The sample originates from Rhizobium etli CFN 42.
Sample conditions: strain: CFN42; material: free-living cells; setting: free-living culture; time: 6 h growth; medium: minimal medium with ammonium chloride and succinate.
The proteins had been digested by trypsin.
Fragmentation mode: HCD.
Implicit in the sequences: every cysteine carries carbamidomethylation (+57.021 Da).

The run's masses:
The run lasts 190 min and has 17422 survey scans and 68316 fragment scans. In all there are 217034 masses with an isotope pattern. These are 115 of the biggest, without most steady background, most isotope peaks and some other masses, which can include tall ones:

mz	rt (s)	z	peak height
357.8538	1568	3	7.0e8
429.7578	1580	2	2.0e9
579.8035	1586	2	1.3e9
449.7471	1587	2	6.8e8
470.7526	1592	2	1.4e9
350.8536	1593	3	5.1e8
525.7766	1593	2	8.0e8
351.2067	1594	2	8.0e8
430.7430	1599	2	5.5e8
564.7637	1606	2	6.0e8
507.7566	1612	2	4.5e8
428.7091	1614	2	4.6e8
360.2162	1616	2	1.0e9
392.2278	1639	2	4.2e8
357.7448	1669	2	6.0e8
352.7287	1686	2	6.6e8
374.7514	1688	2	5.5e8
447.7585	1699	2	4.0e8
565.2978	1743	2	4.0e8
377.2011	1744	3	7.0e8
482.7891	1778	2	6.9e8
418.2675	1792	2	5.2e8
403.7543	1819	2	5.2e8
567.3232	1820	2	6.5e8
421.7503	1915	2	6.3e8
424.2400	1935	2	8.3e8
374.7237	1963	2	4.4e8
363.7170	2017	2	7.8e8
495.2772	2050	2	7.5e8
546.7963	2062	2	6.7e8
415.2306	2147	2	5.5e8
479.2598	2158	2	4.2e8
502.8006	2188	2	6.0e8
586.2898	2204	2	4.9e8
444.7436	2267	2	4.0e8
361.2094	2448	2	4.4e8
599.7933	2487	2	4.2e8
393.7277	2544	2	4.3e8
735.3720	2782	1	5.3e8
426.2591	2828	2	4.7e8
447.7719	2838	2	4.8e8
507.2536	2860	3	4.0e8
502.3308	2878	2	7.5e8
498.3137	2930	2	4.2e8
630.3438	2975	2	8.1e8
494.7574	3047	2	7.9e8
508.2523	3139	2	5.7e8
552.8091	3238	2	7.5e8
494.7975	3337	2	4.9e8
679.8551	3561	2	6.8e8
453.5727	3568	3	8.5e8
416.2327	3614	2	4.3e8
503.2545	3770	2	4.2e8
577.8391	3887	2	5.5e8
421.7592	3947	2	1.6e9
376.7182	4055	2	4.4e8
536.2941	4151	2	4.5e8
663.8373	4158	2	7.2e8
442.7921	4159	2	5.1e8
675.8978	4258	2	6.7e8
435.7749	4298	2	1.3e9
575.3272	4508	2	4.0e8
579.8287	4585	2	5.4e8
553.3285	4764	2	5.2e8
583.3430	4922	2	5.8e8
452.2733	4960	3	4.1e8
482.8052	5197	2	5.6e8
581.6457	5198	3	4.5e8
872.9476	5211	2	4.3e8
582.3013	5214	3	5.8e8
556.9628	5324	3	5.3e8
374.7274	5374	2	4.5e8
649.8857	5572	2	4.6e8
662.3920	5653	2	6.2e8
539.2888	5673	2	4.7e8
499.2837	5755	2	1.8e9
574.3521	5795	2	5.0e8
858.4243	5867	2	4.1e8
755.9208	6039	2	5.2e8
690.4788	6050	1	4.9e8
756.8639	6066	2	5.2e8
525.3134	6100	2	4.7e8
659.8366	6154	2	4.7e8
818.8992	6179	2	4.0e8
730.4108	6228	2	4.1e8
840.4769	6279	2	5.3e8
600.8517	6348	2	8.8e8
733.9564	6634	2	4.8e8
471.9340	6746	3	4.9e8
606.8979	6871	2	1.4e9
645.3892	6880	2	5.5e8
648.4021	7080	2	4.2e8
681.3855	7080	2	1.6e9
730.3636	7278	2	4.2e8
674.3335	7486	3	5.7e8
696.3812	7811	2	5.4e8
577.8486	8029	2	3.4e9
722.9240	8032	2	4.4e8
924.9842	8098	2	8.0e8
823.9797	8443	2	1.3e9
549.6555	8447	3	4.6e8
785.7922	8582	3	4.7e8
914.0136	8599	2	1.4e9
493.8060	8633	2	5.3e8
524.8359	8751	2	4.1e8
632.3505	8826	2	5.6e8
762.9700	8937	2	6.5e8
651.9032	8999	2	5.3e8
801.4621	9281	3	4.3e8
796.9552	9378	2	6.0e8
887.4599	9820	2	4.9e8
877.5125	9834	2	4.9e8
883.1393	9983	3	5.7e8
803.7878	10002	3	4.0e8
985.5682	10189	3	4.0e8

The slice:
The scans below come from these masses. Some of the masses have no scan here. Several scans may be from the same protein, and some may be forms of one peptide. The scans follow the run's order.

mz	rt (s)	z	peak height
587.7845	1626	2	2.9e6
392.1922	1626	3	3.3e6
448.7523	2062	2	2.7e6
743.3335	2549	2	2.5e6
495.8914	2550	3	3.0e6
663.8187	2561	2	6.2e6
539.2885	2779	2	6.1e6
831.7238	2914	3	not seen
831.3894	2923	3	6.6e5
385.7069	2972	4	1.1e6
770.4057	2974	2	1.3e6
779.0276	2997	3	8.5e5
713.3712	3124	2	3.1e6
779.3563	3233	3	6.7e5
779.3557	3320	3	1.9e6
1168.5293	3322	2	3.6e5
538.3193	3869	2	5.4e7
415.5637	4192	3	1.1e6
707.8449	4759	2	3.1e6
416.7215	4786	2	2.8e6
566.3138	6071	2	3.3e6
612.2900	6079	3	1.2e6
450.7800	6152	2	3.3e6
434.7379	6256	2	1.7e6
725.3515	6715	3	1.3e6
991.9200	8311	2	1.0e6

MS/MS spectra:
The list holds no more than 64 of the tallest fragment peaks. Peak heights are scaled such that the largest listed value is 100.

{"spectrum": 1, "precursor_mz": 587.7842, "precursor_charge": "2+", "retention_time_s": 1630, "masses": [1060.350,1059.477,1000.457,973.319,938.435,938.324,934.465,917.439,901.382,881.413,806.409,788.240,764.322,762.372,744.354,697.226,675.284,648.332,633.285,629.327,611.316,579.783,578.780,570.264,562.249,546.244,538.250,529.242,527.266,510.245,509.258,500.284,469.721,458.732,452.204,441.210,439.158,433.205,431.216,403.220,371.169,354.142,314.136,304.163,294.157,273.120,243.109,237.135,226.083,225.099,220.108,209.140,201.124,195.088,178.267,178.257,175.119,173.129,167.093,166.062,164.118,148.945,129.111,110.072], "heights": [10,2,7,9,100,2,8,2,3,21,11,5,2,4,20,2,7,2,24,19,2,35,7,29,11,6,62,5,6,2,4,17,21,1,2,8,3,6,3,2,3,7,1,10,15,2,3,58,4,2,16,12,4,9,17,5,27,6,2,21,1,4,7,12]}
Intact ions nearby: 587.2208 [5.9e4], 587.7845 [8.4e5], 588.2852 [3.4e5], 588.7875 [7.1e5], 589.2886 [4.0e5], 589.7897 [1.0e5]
Likeliest peptide: VHGHDEPIDR
Estimated probability: 0.99
Assignments: imm. H 110.07; internal HG-CO 167.09; y1 175.12; internal HG 195.09; a2 209.14; b2 237.14; y2-NH3 273.12; b3 294.16; a4 403.22; b4 431.22; internal GHDE 439.16; y7++ 441.21; y8++ 469.72; y4 500.28; y9-H2O++ 529.24; y9++ 538.25; b5 546.24; precursor-H2O++ 578.78; y5-H2O 611.32; y5 629.33; b6 675.28; y6 744.35; y7 881.41; y8 938.44; b9 1000.46

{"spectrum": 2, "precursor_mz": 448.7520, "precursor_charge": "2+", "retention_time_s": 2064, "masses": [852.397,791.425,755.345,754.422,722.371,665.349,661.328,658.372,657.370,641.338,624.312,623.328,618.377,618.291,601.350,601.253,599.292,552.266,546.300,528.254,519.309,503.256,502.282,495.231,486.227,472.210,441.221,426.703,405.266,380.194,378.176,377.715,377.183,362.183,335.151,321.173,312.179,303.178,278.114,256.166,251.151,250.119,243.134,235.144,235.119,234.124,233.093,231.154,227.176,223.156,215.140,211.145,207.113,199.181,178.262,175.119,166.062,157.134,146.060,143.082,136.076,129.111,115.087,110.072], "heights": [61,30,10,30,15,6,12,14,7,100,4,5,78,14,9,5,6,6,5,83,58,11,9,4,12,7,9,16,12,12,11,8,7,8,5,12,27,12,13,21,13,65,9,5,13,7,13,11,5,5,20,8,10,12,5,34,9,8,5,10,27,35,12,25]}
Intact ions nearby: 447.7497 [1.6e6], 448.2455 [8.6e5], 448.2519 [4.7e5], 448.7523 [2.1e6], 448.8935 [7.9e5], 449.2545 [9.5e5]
Likeliest peptide: AAILSEHR
Estimated probability: 0.99
Assignments: imm. H 110.07; a2 115.09; b2 143.08; y1 175.12; b3 256.17; y2 312.18; y5++ 321.17; y6++ 377.72; y3 441.22; y4 528.25; y5-H2O 623.33; y5-NH3 624.31; y5 641.34; y6 754.42

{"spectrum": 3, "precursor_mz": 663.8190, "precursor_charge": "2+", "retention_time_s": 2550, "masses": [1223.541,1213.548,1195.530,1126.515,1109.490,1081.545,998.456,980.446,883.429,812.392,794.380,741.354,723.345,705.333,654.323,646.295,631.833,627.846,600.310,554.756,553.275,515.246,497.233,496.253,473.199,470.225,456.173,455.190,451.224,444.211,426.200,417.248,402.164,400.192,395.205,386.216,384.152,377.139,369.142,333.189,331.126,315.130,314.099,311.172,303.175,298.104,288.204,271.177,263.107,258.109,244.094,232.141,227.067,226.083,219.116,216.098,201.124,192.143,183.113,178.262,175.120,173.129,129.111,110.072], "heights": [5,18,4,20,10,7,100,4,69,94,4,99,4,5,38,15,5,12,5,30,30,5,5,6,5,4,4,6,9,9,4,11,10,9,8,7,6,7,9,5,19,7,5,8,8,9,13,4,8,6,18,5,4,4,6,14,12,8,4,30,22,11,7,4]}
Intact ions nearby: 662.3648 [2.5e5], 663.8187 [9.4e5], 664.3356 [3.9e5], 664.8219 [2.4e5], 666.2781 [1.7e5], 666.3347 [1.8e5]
Likeliest peptide: LSQDAASTGTGYR
Estimated probability: 0.99
Assignments: a2 173.13; y1 175.12; b2-H2O 183.11; b2 201.12; internal SQ 216.10; internal QD 244.09; internal DAA 258.11; b3-H2O 311.17; internal QDA 315.13; internal SQD 331.13; y3 395.21; internal SQDA 402.16; b4-H2O 426.20; b4 444.21; y4 496.25; b5-H2O 497.23; b5 515.25; y5 553.28; y11-H2O++ 554.76; y6 654.32; y7-H2O 723.35; y7 741.35; y8-H2O 794.38; y8 812.39; y9 883.43; y10-H2O 980.45; y10 998.46; y11-NH3 1109.49; y11 1126.52; y12-H2O 1195.53; y12 1213.55

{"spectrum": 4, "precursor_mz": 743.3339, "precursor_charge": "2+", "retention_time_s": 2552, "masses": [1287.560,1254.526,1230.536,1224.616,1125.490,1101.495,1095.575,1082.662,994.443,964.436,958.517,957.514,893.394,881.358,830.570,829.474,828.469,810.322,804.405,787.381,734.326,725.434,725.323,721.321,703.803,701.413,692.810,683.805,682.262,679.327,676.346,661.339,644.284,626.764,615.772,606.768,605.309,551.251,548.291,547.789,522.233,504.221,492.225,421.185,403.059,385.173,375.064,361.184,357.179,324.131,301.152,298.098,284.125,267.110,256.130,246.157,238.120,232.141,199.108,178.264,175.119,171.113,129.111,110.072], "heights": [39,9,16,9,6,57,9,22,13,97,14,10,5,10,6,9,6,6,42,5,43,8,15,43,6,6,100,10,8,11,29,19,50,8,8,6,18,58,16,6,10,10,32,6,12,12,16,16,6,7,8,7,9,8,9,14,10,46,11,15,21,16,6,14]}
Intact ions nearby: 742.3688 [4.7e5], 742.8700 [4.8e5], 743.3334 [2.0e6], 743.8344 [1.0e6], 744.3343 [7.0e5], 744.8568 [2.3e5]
Likeliest peptide: TPGEHCQAIMEGR
Estimated probability: 0.99
Assignments: imm. H 110.07; a2 171.11; y1 175.12; b2 199.11; y2 232.14; b3-H2O 238.12; b3 256.13; internal EH 267.11; internal PGE 284.13; internal HC 298.10; internal GEH 324.13; a4 357.18; y3 361.18; b4 385.17; internal PGEH 421.19; y4 492.23; b5-H2O 504.22; b5 522.23; y9++ 551.25; y5 605.31; y10-H2O++ 606.77; y10++ 615.77; y11++ 644.28; y6 676.35; b6 682.26; y12-H2O++ 683.81; y12++ 692.81; precursor-H2O++ 734.33; y7-NH3 787.38; y7 804.41; b7 810.32; b8 881.36; y8 964.44; b9 994.44; y9 1101.50; b10 1125.49; y10 1230.54; b11 1254.53; y11 1287.56

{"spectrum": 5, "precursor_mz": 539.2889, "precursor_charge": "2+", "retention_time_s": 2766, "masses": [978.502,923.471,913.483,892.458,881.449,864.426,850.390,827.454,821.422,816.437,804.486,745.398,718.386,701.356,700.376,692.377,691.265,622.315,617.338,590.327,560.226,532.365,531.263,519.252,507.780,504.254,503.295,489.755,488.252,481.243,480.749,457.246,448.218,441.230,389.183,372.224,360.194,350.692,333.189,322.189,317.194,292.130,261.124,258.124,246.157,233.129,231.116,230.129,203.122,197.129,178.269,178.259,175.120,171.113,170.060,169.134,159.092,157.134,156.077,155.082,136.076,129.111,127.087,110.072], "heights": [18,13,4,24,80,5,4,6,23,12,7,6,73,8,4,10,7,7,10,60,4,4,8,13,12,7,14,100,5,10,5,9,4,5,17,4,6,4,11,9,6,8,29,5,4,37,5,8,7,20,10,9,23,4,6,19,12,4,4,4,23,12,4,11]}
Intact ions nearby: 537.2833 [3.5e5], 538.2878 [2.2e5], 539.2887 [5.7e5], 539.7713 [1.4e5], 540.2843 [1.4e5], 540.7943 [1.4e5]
Likeliest peptide: VPYQSSVAAR
Estimated probability: 0.99
Assignments: imm. Y 136.08; a2 169.13; internal VA 171.11; y1 175.12; b2 197.13; internal PY-CO 233.13; y2 246.16; internal PY 261.12; internal YQ 292.13; y3 317.19; y7-H2O++ 350.69; b3 360.19; internal PYQ 389.18; y8++ 441.23; y9-H2O++ 480.75; y9-NH3++ 481.24; b4 488.25; y9++ 489.76; y5 503.30; y6 590.33; y7-H2O 700.38; y7-NH3 701.36; y7 718.39; y8-NH3 864.43; y8 881.45; y9 978.50

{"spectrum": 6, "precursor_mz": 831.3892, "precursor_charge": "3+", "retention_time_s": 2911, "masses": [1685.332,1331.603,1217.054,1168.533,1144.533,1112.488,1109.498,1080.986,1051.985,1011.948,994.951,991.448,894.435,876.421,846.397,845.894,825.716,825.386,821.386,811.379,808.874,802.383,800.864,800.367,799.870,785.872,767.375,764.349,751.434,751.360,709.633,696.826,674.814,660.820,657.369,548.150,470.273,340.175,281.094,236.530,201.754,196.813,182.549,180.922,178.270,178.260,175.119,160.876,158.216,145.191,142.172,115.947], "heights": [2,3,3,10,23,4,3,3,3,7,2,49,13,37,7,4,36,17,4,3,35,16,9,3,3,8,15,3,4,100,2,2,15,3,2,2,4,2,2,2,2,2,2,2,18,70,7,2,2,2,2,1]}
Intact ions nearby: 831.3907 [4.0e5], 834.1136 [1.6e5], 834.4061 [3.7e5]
Likeliest peptide: RLAEFSGDN(deam)GGSRPSSAPSGGGGGGTR
Estimated probability: 0.90
Assignments: y1 175.12; b4 470.27; b13++ 674.81; y18++ 751.36; y19-H2O++ 799.87; y19-NH3++ 800.37; y10 802.38; y19++ 808.87; precursor-H2O+++ 825.39; precursor-NH3+++ 825.72; b17++ 845.89; b17++ iso1 846.40; b8 876.42; b9 991.45; b21++ 994.95; y23++ 1011.95; b23++ 1051.99; y14 1144.53; y26++ 1168.53; b13-NH3 1331.60

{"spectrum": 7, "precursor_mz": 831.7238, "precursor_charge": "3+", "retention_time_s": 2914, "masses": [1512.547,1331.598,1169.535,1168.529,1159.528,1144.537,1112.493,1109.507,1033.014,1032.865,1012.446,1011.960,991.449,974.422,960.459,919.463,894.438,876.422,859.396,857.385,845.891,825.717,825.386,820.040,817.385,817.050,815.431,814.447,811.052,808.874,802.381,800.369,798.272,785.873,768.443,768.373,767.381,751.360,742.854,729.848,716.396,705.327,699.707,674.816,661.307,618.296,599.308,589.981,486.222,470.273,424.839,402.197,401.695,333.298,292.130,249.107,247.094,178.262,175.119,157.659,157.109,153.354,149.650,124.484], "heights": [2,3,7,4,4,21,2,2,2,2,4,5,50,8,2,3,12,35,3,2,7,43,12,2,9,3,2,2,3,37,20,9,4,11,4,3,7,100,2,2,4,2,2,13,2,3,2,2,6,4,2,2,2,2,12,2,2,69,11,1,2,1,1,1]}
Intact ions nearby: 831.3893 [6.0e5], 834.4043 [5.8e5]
Likeliest peptide: RLAEFSGDN(deam)GGSRPSSAPSGGGGGGTR with an M+1 precursor
Estimated probability: 0.90
Assignments: y1-H2O 157.11; y1 175.12; internal FSG 292.13; y10++ 401.70; y10++ iso1 402.20; b4 470.27; y8 618.30; b13++ 674.82; y9 705.33; y18++ 751.36; y10 802.38; y19++ 808.87; precursor-H2O+++ 825.39; precursor-NH3+++ 825.72; b17++ 845.89; y20-H2O++ 857.39; b8-NH3 859.40; b8 876.42; y12 960.46; b9-NH3 974.42; b9 991.45; y14 1144.54; b26++ 1159.53; y26++ 1168.53; b13-NH3 1331.60

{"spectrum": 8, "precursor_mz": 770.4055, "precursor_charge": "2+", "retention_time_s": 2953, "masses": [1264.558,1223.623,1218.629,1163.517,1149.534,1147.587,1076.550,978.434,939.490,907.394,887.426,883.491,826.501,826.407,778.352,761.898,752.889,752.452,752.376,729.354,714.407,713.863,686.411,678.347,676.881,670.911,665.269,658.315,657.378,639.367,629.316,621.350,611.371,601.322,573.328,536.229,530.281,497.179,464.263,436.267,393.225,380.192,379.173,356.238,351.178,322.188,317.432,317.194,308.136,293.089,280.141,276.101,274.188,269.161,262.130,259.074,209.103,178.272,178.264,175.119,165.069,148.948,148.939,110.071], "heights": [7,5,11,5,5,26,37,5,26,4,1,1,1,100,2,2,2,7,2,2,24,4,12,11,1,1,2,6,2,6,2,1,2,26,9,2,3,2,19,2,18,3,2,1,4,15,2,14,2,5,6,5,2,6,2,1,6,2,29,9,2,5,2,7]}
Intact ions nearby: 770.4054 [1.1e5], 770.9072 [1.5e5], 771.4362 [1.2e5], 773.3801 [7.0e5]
Likeliest peptide: LAHAAHLPAPEDAAR
Estimated probability: 0.99
Assignments: imm. H 110.07; y1 175.12; internal AH 209.10; internal AHA 280.14; y3 317.19; b3 322.19; internal AHAA 351.18; b4 393.23; a5 436.27; b5 464.26; a6 573.33; b6 601.32; y6 658.32; y13++ 678.35; a7 686.41; y14++ 713.86; b7 714.41; y7 729.35; precursor-NH3++ 761.90; y8 826.41; y9 939.49; y10 1076.55; y11 1147.59; y12 1218.63; b12 1223.62

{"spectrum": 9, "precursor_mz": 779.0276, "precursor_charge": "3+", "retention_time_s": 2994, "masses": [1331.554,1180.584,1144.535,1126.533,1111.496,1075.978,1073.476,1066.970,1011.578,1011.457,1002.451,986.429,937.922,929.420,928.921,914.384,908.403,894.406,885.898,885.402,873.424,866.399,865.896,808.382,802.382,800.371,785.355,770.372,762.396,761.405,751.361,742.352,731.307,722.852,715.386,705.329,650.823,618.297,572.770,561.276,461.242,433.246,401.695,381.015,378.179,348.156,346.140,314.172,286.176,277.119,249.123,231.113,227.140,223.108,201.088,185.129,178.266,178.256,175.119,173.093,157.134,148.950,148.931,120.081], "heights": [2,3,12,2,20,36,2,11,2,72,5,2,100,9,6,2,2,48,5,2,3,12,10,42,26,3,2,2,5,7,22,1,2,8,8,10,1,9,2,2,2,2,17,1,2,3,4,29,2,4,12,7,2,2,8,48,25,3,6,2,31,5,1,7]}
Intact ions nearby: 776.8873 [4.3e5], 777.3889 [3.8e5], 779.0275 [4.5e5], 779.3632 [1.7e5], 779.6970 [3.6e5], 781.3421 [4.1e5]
Against scan 6, the neutral mass is about 157.08 Da lighter. The peaks in common include scan 6's y1, y10, y14 and y18++.
Likeliest peptide: LAEFSGDNGGSRPSSAPSGGGGGGTR
Estimated probability: 0.99
Assignments: imm. F 120.08; a2 157.13; internal AE-CO 173.09; y1 175.12; b2 185.13; internal AE 201.09; internal EF-CO 249.12; internal EF 277.12; a3 286.18; b3 314.17; internal AEF 348.16; y10++ 401.70; a4 433.25; b4 461.24; y7 561.28; y14++ 572.77; y8 618.30; y15++ 650.82; y9 705.33; y17++ 722.85; y18-H2O++ 742.35; y18++ 751.36; y10-NH3 785.36; y10 802.38; y19++ 808.38; y20++ 865.90; y20++ iso1 866.40; y11 873.42; y21-H2O++ 885.40; y21-NH3++ 885.90; y21++ 894.41; y22-H2O++ 928.92; y22-H2O++ iso1 929.42; y22++ 937.92; y23-H2O++ 1002.45; y23++ 1011.46; y24-H2O++ 1066.97; y24++ 1075.98; y25++ 1111.50; y14-H2O 1126.53; y14 1144.54

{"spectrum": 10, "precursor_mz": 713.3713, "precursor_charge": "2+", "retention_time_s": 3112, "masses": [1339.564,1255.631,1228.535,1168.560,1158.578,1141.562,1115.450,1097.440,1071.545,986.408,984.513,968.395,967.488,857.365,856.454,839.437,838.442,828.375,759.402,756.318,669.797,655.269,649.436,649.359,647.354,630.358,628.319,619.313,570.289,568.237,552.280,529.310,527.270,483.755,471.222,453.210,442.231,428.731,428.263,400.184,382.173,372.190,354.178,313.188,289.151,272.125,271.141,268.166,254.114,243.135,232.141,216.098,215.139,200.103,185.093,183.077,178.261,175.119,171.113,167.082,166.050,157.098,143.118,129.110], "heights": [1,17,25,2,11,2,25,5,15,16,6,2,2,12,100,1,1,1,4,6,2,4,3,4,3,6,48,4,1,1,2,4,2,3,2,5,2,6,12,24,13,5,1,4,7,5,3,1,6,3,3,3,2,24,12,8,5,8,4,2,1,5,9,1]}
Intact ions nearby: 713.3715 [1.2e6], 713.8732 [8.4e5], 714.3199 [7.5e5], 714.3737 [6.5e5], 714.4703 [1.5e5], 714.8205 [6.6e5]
Likeliest peptide: AVPSSQPETTPVGR
Estimated probability: 0.99
Assignments: a2 143.12; internal VG 157.10; internal PS-H2O 167.08; b2 171.11; y1 175.12; internal PS 185.09; internal SQ 216.10; y2 232.14; internal PSS-H2O 254.11; b3 268.17; internal PSS 272.13; internal PSSQ 400.18; y4 428.26; y8++ 428.73; b5 442.23; y9-H2O++ 483.76; y10-H2O++ 527.27; y5 529.31; b6-H2O 552.28; b6 570.29; y12-H2O++ 619.31; y12++ 628.32; y6 630.36; y7 759.40; y8-H2O 838.44; y8 856.45; y9-NH3 967.49; y9 984.51; y10 1071.55; y11 1158.58; y12 1255.63

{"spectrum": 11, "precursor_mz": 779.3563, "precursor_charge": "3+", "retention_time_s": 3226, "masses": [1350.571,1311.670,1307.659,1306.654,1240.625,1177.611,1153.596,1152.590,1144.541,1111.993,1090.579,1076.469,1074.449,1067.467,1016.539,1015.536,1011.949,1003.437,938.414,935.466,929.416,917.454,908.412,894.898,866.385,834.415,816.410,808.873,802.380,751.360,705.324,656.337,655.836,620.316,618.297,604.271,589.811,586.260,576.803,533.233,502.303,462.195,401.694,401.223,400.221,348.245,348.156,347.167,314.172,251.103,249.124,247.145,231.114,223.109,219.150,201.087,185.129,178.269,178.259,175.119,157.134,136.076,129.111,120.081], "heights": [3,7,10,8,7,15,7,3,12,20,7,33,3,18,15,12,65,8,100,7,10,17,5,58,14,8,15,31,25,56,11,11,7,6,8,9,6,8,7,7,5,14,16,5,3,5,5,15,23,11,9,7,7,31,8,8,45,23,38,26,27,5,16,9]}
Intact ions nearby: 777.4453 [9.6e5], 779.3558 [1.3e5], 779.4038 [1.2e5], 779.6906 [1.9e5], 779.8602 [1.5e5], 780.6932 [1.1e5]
Relative to scan 9, this peptide measures about 0.99 Da heavier. Recurring here: scan 9's b3, y1, y8, y9, y10, y10++, y14 and y18++. Shifted by that mass, divided by the ion's charge: scan 9's y19++ to 808.87, y20++ to 866.39, y21++ to 894.90, y22++ to 938.41, y23++ to 1011.95.
Likeliest peptide: LAEFSGDN(deam)GGSRPSSAPSGGGGGGTR
Estimated probability: 0.99
Assignments: imm. F 120.08; a2 157.13; y1 175.12; b2 185.13; internal AE 201.09; b3 314.17; internal AEF 348.16; y10++ 401.69; y8 618.30; y9 705.32; y18++ 751.36; y10 802.38; y19++ 808.87; y20++ 866.39; y21++ 894.90; y22-H2O++ 929.42; y22++ 938.41; y23-NH3++ 1003.44; y23++ 1011.95; y24-H2O++ 1067.47; y24++ 1076.47; y25++ 1111.99; y14 1144.54

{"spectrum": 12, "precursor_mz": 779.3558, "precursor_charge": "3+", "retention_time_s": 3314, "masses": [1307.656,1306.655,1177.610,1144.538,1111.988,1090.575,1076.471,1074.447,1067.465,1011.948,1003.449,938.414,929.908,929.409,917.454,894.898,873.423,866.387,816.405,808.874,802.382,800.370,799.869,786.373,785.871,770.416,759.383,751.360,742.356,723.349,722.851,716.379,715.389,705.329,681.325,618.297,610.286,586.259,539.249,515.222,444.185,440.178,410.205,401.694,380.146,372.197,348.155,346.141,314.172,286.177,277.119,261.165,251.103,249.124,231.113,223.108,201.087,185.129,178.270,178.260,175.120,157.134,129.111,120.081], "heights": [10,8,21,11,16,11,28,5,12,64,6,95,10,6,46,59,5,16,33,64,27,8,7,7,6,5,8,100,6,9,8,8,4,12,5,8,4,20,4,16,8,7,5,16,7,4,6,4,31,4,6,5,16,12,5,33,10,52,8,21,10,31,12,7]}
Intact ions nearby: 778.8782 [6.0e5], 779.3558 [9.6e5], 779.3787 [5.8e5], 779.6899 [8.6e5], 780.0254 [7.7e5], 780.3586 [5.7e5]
The same precursor as scan 11. The peaks in common include scan 11's y18++, y19++, y20++, y21++, y22++, y23++, y24++ and y25++.
Likeliest peptide: LAEFSGDN(deam)GGSRPSSAPSGGGGGGTR
Estimated probability: 0.99
Assignments: imm. F 120.08; a2 157.13; y1 175.12; b2 185.13; internal AE 201.09; internal EF-CO 249.12; internal EF 277.12; a3 286.18; b3 314.17; internal AEF 348.16; y4-H2O 372.20; y10++ 401.69; y8 618.30; y9 705.33; y17++ 722.85; y17++ iso1 723.35; y18-H2O++ 742.36; y18++ 751.36; y19-H2O++ 799.87; y19-H2O++ iso1 800.37; y10 802.38; y19++ 808.87; y20++ 866.39; y11 873.42; y21++ 894.90; y22-H2O++ 929.41; y22-NH3++ 929.91; y22++ 938.41; y23++ 1011.95; y24-H2O++ 1067.47; y24++ 1076.47; y25++ 1111.99; y14 1144.54

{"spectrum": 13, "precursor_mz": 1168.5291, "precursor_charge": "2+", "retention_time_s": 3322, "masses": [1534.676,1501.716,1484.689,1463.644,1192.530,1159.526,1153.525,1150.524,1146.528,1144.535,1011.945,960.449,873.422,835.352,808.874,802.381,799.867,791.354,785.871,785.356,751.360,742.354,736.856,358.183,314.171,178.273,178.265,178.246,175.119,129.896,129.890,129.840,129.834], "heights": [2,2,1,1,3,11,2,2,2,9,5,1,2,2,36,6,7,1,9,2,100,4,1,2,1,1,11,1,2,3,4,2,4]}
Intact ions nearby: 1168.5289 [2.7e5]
Same neutral mass as scan 12, at another charge and at about the same time. The peaks in common include that scan's b3, y1, y10, y11, y14, y18++, y19++ and y23++.
Likeliest peptide: LAEFSGDN(deam)GGSRPSSAPSGGGGGGTR
Estimated probability: 0.90
Assignments: y1 175.12; b3 314.17; internal GGSR 358.18; y18-H2O++ 742.35; y18++ 751.36; y10-NH3 785.36; y19-H2O++ 799.87; y10 802.38; y19++ 808.87; b8 835.35; y11 873.42; y12 960.45; y23++ 1011.95; y14 1144.54; precursor-H2O++ 1159.53; b12 1192.53; b15 1463.64; y18-NH3 1484.69; y18 1501.72; b16 1534.68

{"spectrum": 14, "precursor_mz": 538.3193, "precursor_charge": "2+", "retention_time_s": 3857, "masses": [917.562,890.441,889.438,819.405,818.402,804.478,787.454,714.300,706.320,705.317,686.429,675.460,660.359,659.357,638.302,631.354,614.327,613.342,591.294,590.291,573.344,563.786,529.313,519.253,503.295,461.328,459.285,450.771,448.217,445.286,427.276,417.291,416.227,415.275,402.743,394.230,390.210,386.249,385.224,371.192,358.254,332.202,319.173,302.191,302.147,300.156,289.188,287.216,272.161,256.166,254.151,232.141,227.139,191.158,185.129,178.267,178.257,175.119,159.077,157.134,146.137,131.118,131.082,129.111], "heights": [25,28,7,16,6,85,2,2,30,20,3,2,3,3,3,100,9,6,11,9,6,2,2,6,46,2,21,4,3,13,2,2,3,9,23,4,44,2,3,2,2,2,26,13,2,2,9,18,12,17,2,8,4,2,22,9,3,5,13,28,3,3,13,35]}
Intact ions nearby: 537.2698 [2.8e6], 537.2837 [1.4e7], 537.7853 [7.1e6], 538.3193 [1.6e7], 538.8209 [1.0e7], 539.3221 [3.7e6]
Likeliest peptide: no confident match
A peptide near this m/z would explain some peaks: ALAIDAAESGR/2 at m/z 537.28, with y1 175.12; b2 185.13; y2 232.14; b3 256.17; y3 319.17; y4 448.22; y5 519.25; y6 590.29; y7 705.32; y8 818.40; y9 889.44

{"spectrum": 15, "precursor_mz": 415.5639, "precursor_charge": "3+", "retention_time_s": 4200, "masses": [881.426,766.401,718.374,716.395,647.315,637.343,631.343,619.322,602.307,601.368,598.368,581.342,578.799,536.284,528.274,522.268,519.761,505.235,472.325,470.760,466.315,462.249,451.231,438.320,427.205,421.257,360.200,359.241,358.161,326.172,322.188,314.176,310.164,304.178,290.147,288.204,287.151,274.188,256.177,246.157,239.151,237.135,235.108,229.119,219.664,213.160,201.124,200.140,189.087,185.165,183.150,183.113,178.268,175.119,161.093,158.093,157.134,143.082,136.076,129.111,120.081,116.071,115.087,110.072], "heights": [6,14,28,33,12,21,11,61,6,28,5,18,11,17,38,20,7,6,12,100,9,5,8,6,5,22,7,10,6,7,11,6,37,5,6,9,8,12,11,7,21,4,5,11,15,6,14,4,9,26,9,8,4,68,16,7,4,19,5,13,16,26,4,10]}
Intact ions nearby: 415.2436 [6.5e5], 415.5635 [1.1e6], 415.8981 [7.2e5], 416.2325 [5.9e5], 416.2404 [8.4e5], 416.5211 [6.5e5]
Likeliest peptide: VRPIDQDFVR
Estimated probability: 0.99
Assignments: imm. F 120.08; y1-NH3 158.09; y1 175.12; b2-NH3 239.15; b2 256.18; y2 274.19; internal PID 326.17; y3 421.26; a4 438.32; b4 466.32; y4 536.28; b5 581.34; y5-NH3 647.32

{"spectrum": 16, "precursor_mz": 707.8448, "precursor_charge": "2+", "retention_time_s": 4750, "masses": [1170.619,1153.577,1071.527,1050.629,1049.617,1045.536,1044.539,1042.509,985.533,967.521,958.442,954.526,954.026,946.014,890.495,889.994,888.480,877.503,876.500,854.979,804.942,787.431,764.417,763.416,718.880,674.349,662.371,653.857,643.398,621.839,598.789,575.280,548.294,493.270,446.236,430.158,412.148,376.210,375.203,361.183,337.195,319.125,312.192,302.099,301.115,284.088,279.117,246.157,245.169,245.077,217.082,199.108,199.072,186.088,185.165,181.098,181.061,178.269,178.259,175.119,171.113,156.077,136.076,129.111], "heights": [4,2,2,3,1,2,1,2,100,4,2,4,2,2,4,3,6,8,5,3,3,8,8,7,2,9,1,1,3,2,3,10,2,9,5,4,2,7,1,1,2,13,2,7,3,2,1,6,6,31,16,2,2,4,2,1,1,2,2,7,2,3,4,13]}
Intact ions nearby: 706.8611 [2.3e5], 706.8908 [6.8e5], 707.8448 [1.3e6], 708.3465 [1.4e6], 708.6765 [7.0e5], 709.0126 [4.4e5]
Likeliest peptide: DEGQPTLVEAEAR
Estimated probability: 0.99
Assignments: internal PT-CO 171.11; y1 175.12; internal PT-H2O 181.10; internal GQ 186.09; internal PT 199.11; a2 217.08; b2 245.08; y2 246.16; b3-H2O 284.09; b3 302.10; internal PTL 312.19; y3 375.20; b4-H2O 412.15; b4 430.16; y4 446.24; y9++ 493.27; y10-H2O++ 548.29; y5 575.28; y6 674.35; y7 787.43; y8 888.48; y9-H2O 967.52; y9 985.53; y11-NH3 1153.58; y11 1170.62

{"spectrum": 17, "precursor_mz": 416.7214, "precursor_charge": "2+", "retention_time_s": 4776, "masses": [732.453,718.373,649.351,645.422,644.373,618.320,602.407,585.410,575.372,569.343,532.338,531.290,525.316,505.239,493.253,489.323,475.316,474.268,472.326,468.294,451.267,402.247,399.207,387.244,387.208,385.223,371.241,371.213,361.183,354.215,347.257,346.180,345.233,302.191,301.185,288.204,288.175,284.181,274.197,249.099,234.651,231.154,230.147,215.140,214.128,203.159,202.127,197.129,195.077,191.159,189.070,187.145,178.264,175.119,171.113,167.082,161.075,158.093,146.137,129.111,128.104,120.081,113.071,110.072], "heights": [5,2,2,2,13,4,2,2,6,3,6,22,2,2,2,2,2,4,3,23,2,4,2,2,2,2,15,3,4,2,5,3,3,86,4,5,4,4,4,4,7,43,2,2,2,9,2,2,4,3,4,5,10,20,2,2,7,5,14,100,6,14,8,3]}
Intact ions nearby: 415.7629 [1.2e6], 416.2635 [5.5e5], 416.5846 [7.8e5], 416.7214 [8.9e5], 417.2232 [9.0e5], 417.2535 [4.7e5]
Likeliest peptide: GMLGLADR
Estimated probability: 0.85
Other candidates: another sequence or form 0.15
Assignments: y1-NH3 158.09; a2 161.08; y1 175.12; b2 189.07; y3 361.18; y4 474.27; y5 531.29; y6 644.37

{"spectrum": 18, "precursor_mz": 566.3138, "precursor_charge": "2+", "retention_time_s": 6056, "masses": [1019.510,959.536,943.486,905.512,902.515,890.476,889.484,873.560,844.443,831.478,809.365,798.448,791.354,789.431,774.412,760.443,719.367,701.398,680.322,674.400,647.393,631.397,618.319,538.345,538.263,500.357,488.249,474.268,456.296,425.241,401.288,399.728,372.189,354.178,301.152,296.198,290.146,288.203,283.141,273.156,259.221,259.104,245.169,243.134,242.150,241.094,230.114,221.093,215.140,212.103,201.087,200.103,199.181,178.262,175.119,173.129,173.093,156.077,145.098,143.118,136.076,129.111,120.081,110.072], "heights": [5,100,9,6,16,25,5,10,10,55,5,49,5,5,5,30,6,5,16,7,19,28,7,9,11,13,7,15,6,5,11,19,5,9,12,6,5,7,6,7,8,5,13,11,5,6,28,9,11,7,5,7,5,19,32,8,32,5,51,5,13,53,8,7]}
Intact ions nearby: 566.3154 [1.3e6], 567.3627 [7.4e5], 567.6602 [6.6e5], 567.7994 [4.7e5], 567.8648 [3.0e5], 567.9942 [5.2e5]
Likeliest peptide: TAGAAEMVLIR
Estimated probability: 0.99
Assignments: a2 145.10; b2 173.09; y1 175.12; internal AGA 200.10; internal AE 201.09; b3-H2O 212.10; b3 230.11; a4 273.16; b4-H2O 283.14; y2 288.20; b4 301.15; b5-H2O 354.18; b5 372.19; y3 401.29; y4 500.36; y5 631.40; y6 760.44; y7 831.48; y8 902.52; y9 959.54

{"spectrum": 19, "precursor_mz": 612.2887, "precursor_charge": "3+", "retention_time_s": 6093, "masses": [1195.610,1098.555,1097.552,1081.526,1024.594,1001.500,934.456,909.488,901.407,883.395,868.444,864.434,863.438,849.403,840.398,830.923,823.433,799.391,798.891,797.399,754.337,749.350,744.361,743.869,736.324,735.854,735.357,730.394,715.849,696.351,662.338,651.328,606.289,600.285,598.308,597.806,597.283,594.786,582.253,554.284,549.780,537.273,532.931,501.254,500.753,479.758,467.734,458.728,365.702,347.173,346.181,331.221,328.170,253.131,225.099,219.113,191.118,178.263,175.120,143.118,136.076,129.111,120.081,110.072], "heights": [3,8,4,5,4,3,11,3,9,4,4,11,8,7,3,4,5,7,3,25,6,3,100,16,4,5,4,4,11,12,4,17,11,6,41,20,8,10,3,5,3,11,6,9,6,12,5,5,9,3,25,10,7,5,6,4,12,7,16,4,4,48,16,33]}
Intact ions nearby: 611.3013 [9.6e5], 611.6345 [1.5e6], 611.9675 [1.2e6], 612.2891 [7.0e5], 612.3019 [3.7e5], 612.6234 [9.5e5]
Likeliest peptide: HSELDTAFHTVMYQR
Estimated probability: 0.99
Assignments: imm. H 110.07; imm. F 120.08; imm. Y 136.08; y1 175.12; b2 225.10; y7-H2O++ 458.73; y7++ 467.73; b5 582.25; y4 597.28; precursor-H2O+++ 606.29; y5 696.35; b7-H2O 736.32; b7 754.34; y6 797.40; y14-H2O++ 840.40; y14++ 849.40; b8-H2O 883.40; b8 901.41; y7 934.46; y8 1081.53

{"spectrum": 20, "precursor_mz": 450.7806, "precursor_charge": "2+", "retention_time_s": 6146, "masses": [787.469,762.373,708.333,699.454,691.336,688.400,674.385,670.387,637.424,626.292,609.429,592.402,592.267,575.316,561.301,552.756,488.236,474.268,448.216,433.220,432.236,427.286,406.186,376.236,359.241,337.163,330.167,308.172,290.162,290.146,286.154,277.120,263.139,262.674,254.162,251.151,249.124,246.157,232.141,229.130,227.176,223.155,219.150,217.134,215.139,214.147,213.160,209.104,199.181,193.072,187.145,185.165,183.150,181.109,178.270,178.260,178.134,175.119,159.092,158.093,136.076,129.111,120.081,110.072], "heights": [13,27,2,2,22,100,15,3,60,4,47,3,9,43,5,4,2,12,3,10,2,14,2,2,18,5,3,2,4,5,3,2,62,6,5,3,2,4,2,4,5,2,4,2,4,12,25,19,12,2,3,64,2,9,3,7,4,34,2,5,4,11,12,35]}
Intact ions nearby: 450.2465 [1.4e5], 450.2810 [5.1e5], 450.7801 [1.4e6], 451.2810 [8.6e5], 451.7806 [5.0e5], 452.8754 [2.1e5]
Likeliest peptide: LVITDLAR
Estimated probability: 0.99
Assignments: y1-NH3 158.09; y1 175.12; a2 185.17; internal IT-CO 187.15; b2 213.16; internal IT 215.14; y2-NH3 229.13; y2 246.16; internal ITD 330.17; y3 359.24; y4 474.27; y5 575.32; y6-H2O 670.39; y6 688.40; y7 787.47

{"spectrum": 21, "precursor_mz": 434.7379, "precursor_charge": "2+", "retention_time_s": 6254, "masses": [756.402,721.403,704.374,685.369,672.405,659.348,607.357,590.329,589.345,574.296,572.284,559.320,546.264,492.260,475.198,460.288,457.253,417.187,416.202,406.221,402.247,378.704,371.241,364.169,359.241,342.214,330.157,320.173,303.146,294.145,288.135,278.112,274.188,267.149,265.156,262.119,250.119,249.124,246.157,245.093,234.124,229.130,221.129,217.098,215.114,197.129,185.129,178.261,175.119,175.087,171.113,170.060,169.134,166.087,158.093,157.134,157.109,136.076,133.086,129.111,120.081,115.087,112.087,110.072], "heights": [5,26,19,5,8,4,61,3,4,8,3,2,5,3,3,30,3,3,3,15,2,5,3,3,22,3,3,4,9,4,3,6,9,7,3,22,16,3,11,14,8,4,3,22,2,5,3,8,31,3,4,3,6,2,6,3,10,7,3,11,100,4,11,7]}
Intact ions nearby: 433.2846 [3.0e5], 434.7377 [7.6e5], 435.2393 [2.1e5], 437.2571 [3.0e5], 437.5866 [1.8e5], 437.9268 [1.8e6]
Likeliest peptide: FNFTLAR
Estimated probability: 0.99
Assignments: imm. R-NH3 112.09; imm. F 120.08; y1-H2O 157.11; internal LA-CO 157.13; y1-NH3 158.09; y1 175.12; internal LA 185.13; internal FT-CO 221.13; y2-NH3 229.13; a2 234.12; b2-NH3 245.09; y2 246.16; internal FT 249.12; b2 262.12; y3-NH3 342.21; y3 359.24; y4 460.29; y5-H2O 589.35; y5-NH3 590.33; y5 607.36; y6-NH3 704.37; y6 721.40

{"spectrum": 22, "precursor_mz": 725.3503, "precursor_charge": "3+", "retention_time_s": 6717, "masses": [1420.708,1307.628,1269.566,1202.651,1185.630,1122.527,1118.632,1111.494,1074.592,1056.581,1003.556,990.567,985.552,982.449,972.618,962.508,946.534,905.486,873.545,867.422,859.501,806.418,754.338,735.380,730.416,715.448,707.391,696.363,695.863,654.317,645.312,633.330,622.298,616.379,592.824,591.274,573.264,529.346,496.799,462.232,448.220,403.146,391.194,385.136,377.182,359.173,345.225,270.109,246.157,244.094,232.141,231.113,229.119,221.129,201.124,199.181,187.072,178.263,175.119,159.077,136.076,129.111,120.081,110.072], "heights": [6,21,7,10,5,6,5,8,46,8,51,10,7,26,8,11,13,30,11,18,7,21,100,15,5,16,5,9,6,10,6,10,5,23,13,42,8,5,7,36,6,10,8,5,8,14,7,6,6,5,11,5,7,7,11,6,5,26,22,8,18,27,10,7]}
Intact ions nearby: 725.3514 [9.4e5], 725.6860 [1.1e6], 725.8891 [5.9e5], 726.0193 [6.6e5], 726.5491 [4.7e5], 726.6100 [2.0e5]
Likeliest peptide: GEGIQHIAVGTEDIYEATDR
Estimated probability: 0.99
Assignments: imm. H 110.07; imm. Y 136.08; a2 159.08; y1 175.12; b2 187.07; internal DI-CO 201.12; internal DI 229.12; b3 244.09; y3 391.19; internal GTED 403.15; y4 462.23; y5-H2O 573.26; y5 591.27; b6 622.30; b13-H2O++ 645.31; b13++ 654.32; b7 735.38; y6 754.34; b8 806.42; y7 867.42; b9 905.49; b10 962.51; y8 982.45; y9 1111.49; y11 1269.57; b13 1307.63; b14 1420.71

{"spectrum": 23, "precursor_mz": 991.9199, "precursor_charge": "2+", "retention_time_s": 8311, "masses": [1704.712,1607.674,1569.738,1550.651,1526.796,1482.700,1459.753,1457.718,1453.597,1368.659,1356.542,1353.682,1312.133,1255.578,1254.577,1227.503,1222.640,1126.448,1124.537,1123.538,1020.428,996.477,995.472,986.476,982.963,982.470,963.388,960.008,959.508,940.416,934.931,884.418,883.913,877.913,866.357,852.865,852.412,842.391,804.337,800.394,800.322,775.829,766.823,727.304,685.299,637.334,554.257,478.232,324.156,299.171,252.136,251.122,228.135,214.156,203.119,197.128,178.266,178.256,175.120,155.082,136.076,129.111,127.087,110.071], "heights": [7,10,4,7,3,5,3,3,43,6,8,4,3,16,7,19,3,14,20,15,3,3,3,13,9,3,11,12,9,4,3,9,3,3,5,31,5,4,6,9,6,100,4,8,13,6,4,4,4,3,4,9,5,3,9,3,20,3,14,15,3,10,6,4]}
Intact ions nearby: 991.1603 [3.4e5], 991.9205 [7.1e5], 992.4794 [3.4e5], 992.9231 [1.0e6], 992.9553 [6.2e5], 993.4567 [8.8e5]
Likeliest peptide: FMPGPPETYYDMSYER
Estimated probability: 0.99
Assignments: internal PG-CO 127.09; imm. Y 136.08; internal PG 155.08; y1 175.12; a2 251.12; internal PGP 252.14; internal PPE 324.16; internal PGPPE 478.23; y4 554.26; y5 685.30; y11++ 727.30; y12-H2O++ 766.82; y12++ 775.83; y6 800.32; y13++ 804.34; y14++ 852.87; y7 963.39; y8 1126.45; y9 1227.50; y10 1356.54; y11 1453.60; y12 1550.65; y13 1607.67; y14 1704.71
Probably co-isolated: LNANSNLMHWYGELYR/2 at m/z 990.98, with b2 228.14; b3 299.17; y5 637.33; y6 800.39; y7 986.48; b9 995.47; y8 1123.54; y9 1254.58

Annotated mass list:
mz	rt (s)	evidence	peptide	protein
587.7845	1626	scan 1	VHGHDEPIDR	Probable 4-hydroxyphenylpyruvate dioxygenase protein (Q2K9E6)
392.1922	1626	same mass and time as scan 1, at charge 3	VHGHDEPIDR	Probable 4-hydroxyphenylpyruvate dioxygenase protein (Q2K9E6)
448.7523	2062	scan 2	AAILSEHR	Probable transcriptional regulator protein, GntR family (Q2K094)
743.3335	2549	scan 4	TPGEHCQAIMEGR	dnaX
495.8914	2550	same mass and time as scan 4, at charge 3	TPGEHCQAIMEGR	dnaX
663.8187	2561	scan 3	LSQDAASTGTGYR	dnaX
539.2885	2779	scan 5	VPYQSSVAAR	dnaX
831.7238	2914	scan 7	RLAEFSGDN(deam)GGSRPSSAPSGGGGGGTR with an M+1 precursor	dnaX
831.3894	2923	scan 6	RLAEFSGDN(deam)GGSRPSSAPSGGGGGGTR	dnaX
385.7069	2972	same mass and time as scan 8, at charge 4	LAHAAHLPAPEDAAR	dnaX
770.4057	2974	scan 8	LAHAAHLPAPEDAAR	dnaX
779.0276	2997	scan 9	LAEFSGDNGGSRPSSAPSGGGGGGTR	dnaX
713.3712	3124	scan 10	AVPSSQPETTPVGR	dnaX
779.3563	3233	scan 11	LAEFSGDN(deam)GGSRPSSAPSGGGGGGTR	dnaX
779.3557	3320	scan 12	LAEFSGDN(deam)GGSRPSSAPSGGGGGGTR	dnaX
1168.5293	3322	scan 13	LAEFSGDN(deam)GGSRPSSAPSGGGGGGTR	dnaX
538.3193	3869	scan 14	unlabelled	-
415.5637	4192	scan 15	VRPIDQDFVR	Probable transcriptional regulator protein, GntR family (Q2K094)
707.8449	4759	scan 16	DEGQPTLVEAEAR	dnaX
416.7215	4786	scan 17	GMLGLADR	dnaX
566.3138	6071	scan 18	TAGAAEMVLIR	dnaX
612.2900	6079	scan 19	HSELDTAFHTVMYQR	Probable transcriptional regulator protein, GntR family (Q2K094)
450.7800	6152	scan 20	LVITDLAR	Probable transcriptional regulator protein, GntR family (Q2K094)
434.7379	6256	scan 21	FNFTLAR	Probable transcriptional regulator protein, GntR family (Q2K094)
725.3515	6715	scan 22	GEGIQHIAVGTEDIYEATDR	Probable 4-hydroxyphenylpyruvate dioxygenase protein (Q2K9E6)
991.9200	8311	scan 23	FMPGPPETYYDMSYER	Probable 4-hydroxyphenylpyruvate dioxygenase protein (Q2K9E6)

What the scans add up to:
- Scans 1, 22 and 23: 3 peptides of Probable 4-hydroxyphenylpyruvate dioxygenase protein (RHE_CH01745, Q2K9E6). These scans cover residues 243-262 and 270-295 of its 369 residues.
- Scans 2, 15, 19, 20 and 21: 5 peptides of Probable transcriptional regulator protein, GntR family (RHE_PE00101, Q2K094). These scans cover residues 59-66, 98-107, 154-168, 192-198 and 200-207 of its 249 residues.
- Scans 3, 4, 5, 6, 7, 8, 9, 10, 11, 12, 13, 16, 17 and 18: 10 peptides of DNA polymerase III subunit gamma/tau (dnaX, Q2KDY5). These scans cover residues 7-19, 94-106, 259-266, 367-429, 449-462 and 548-560 of its 624 residues.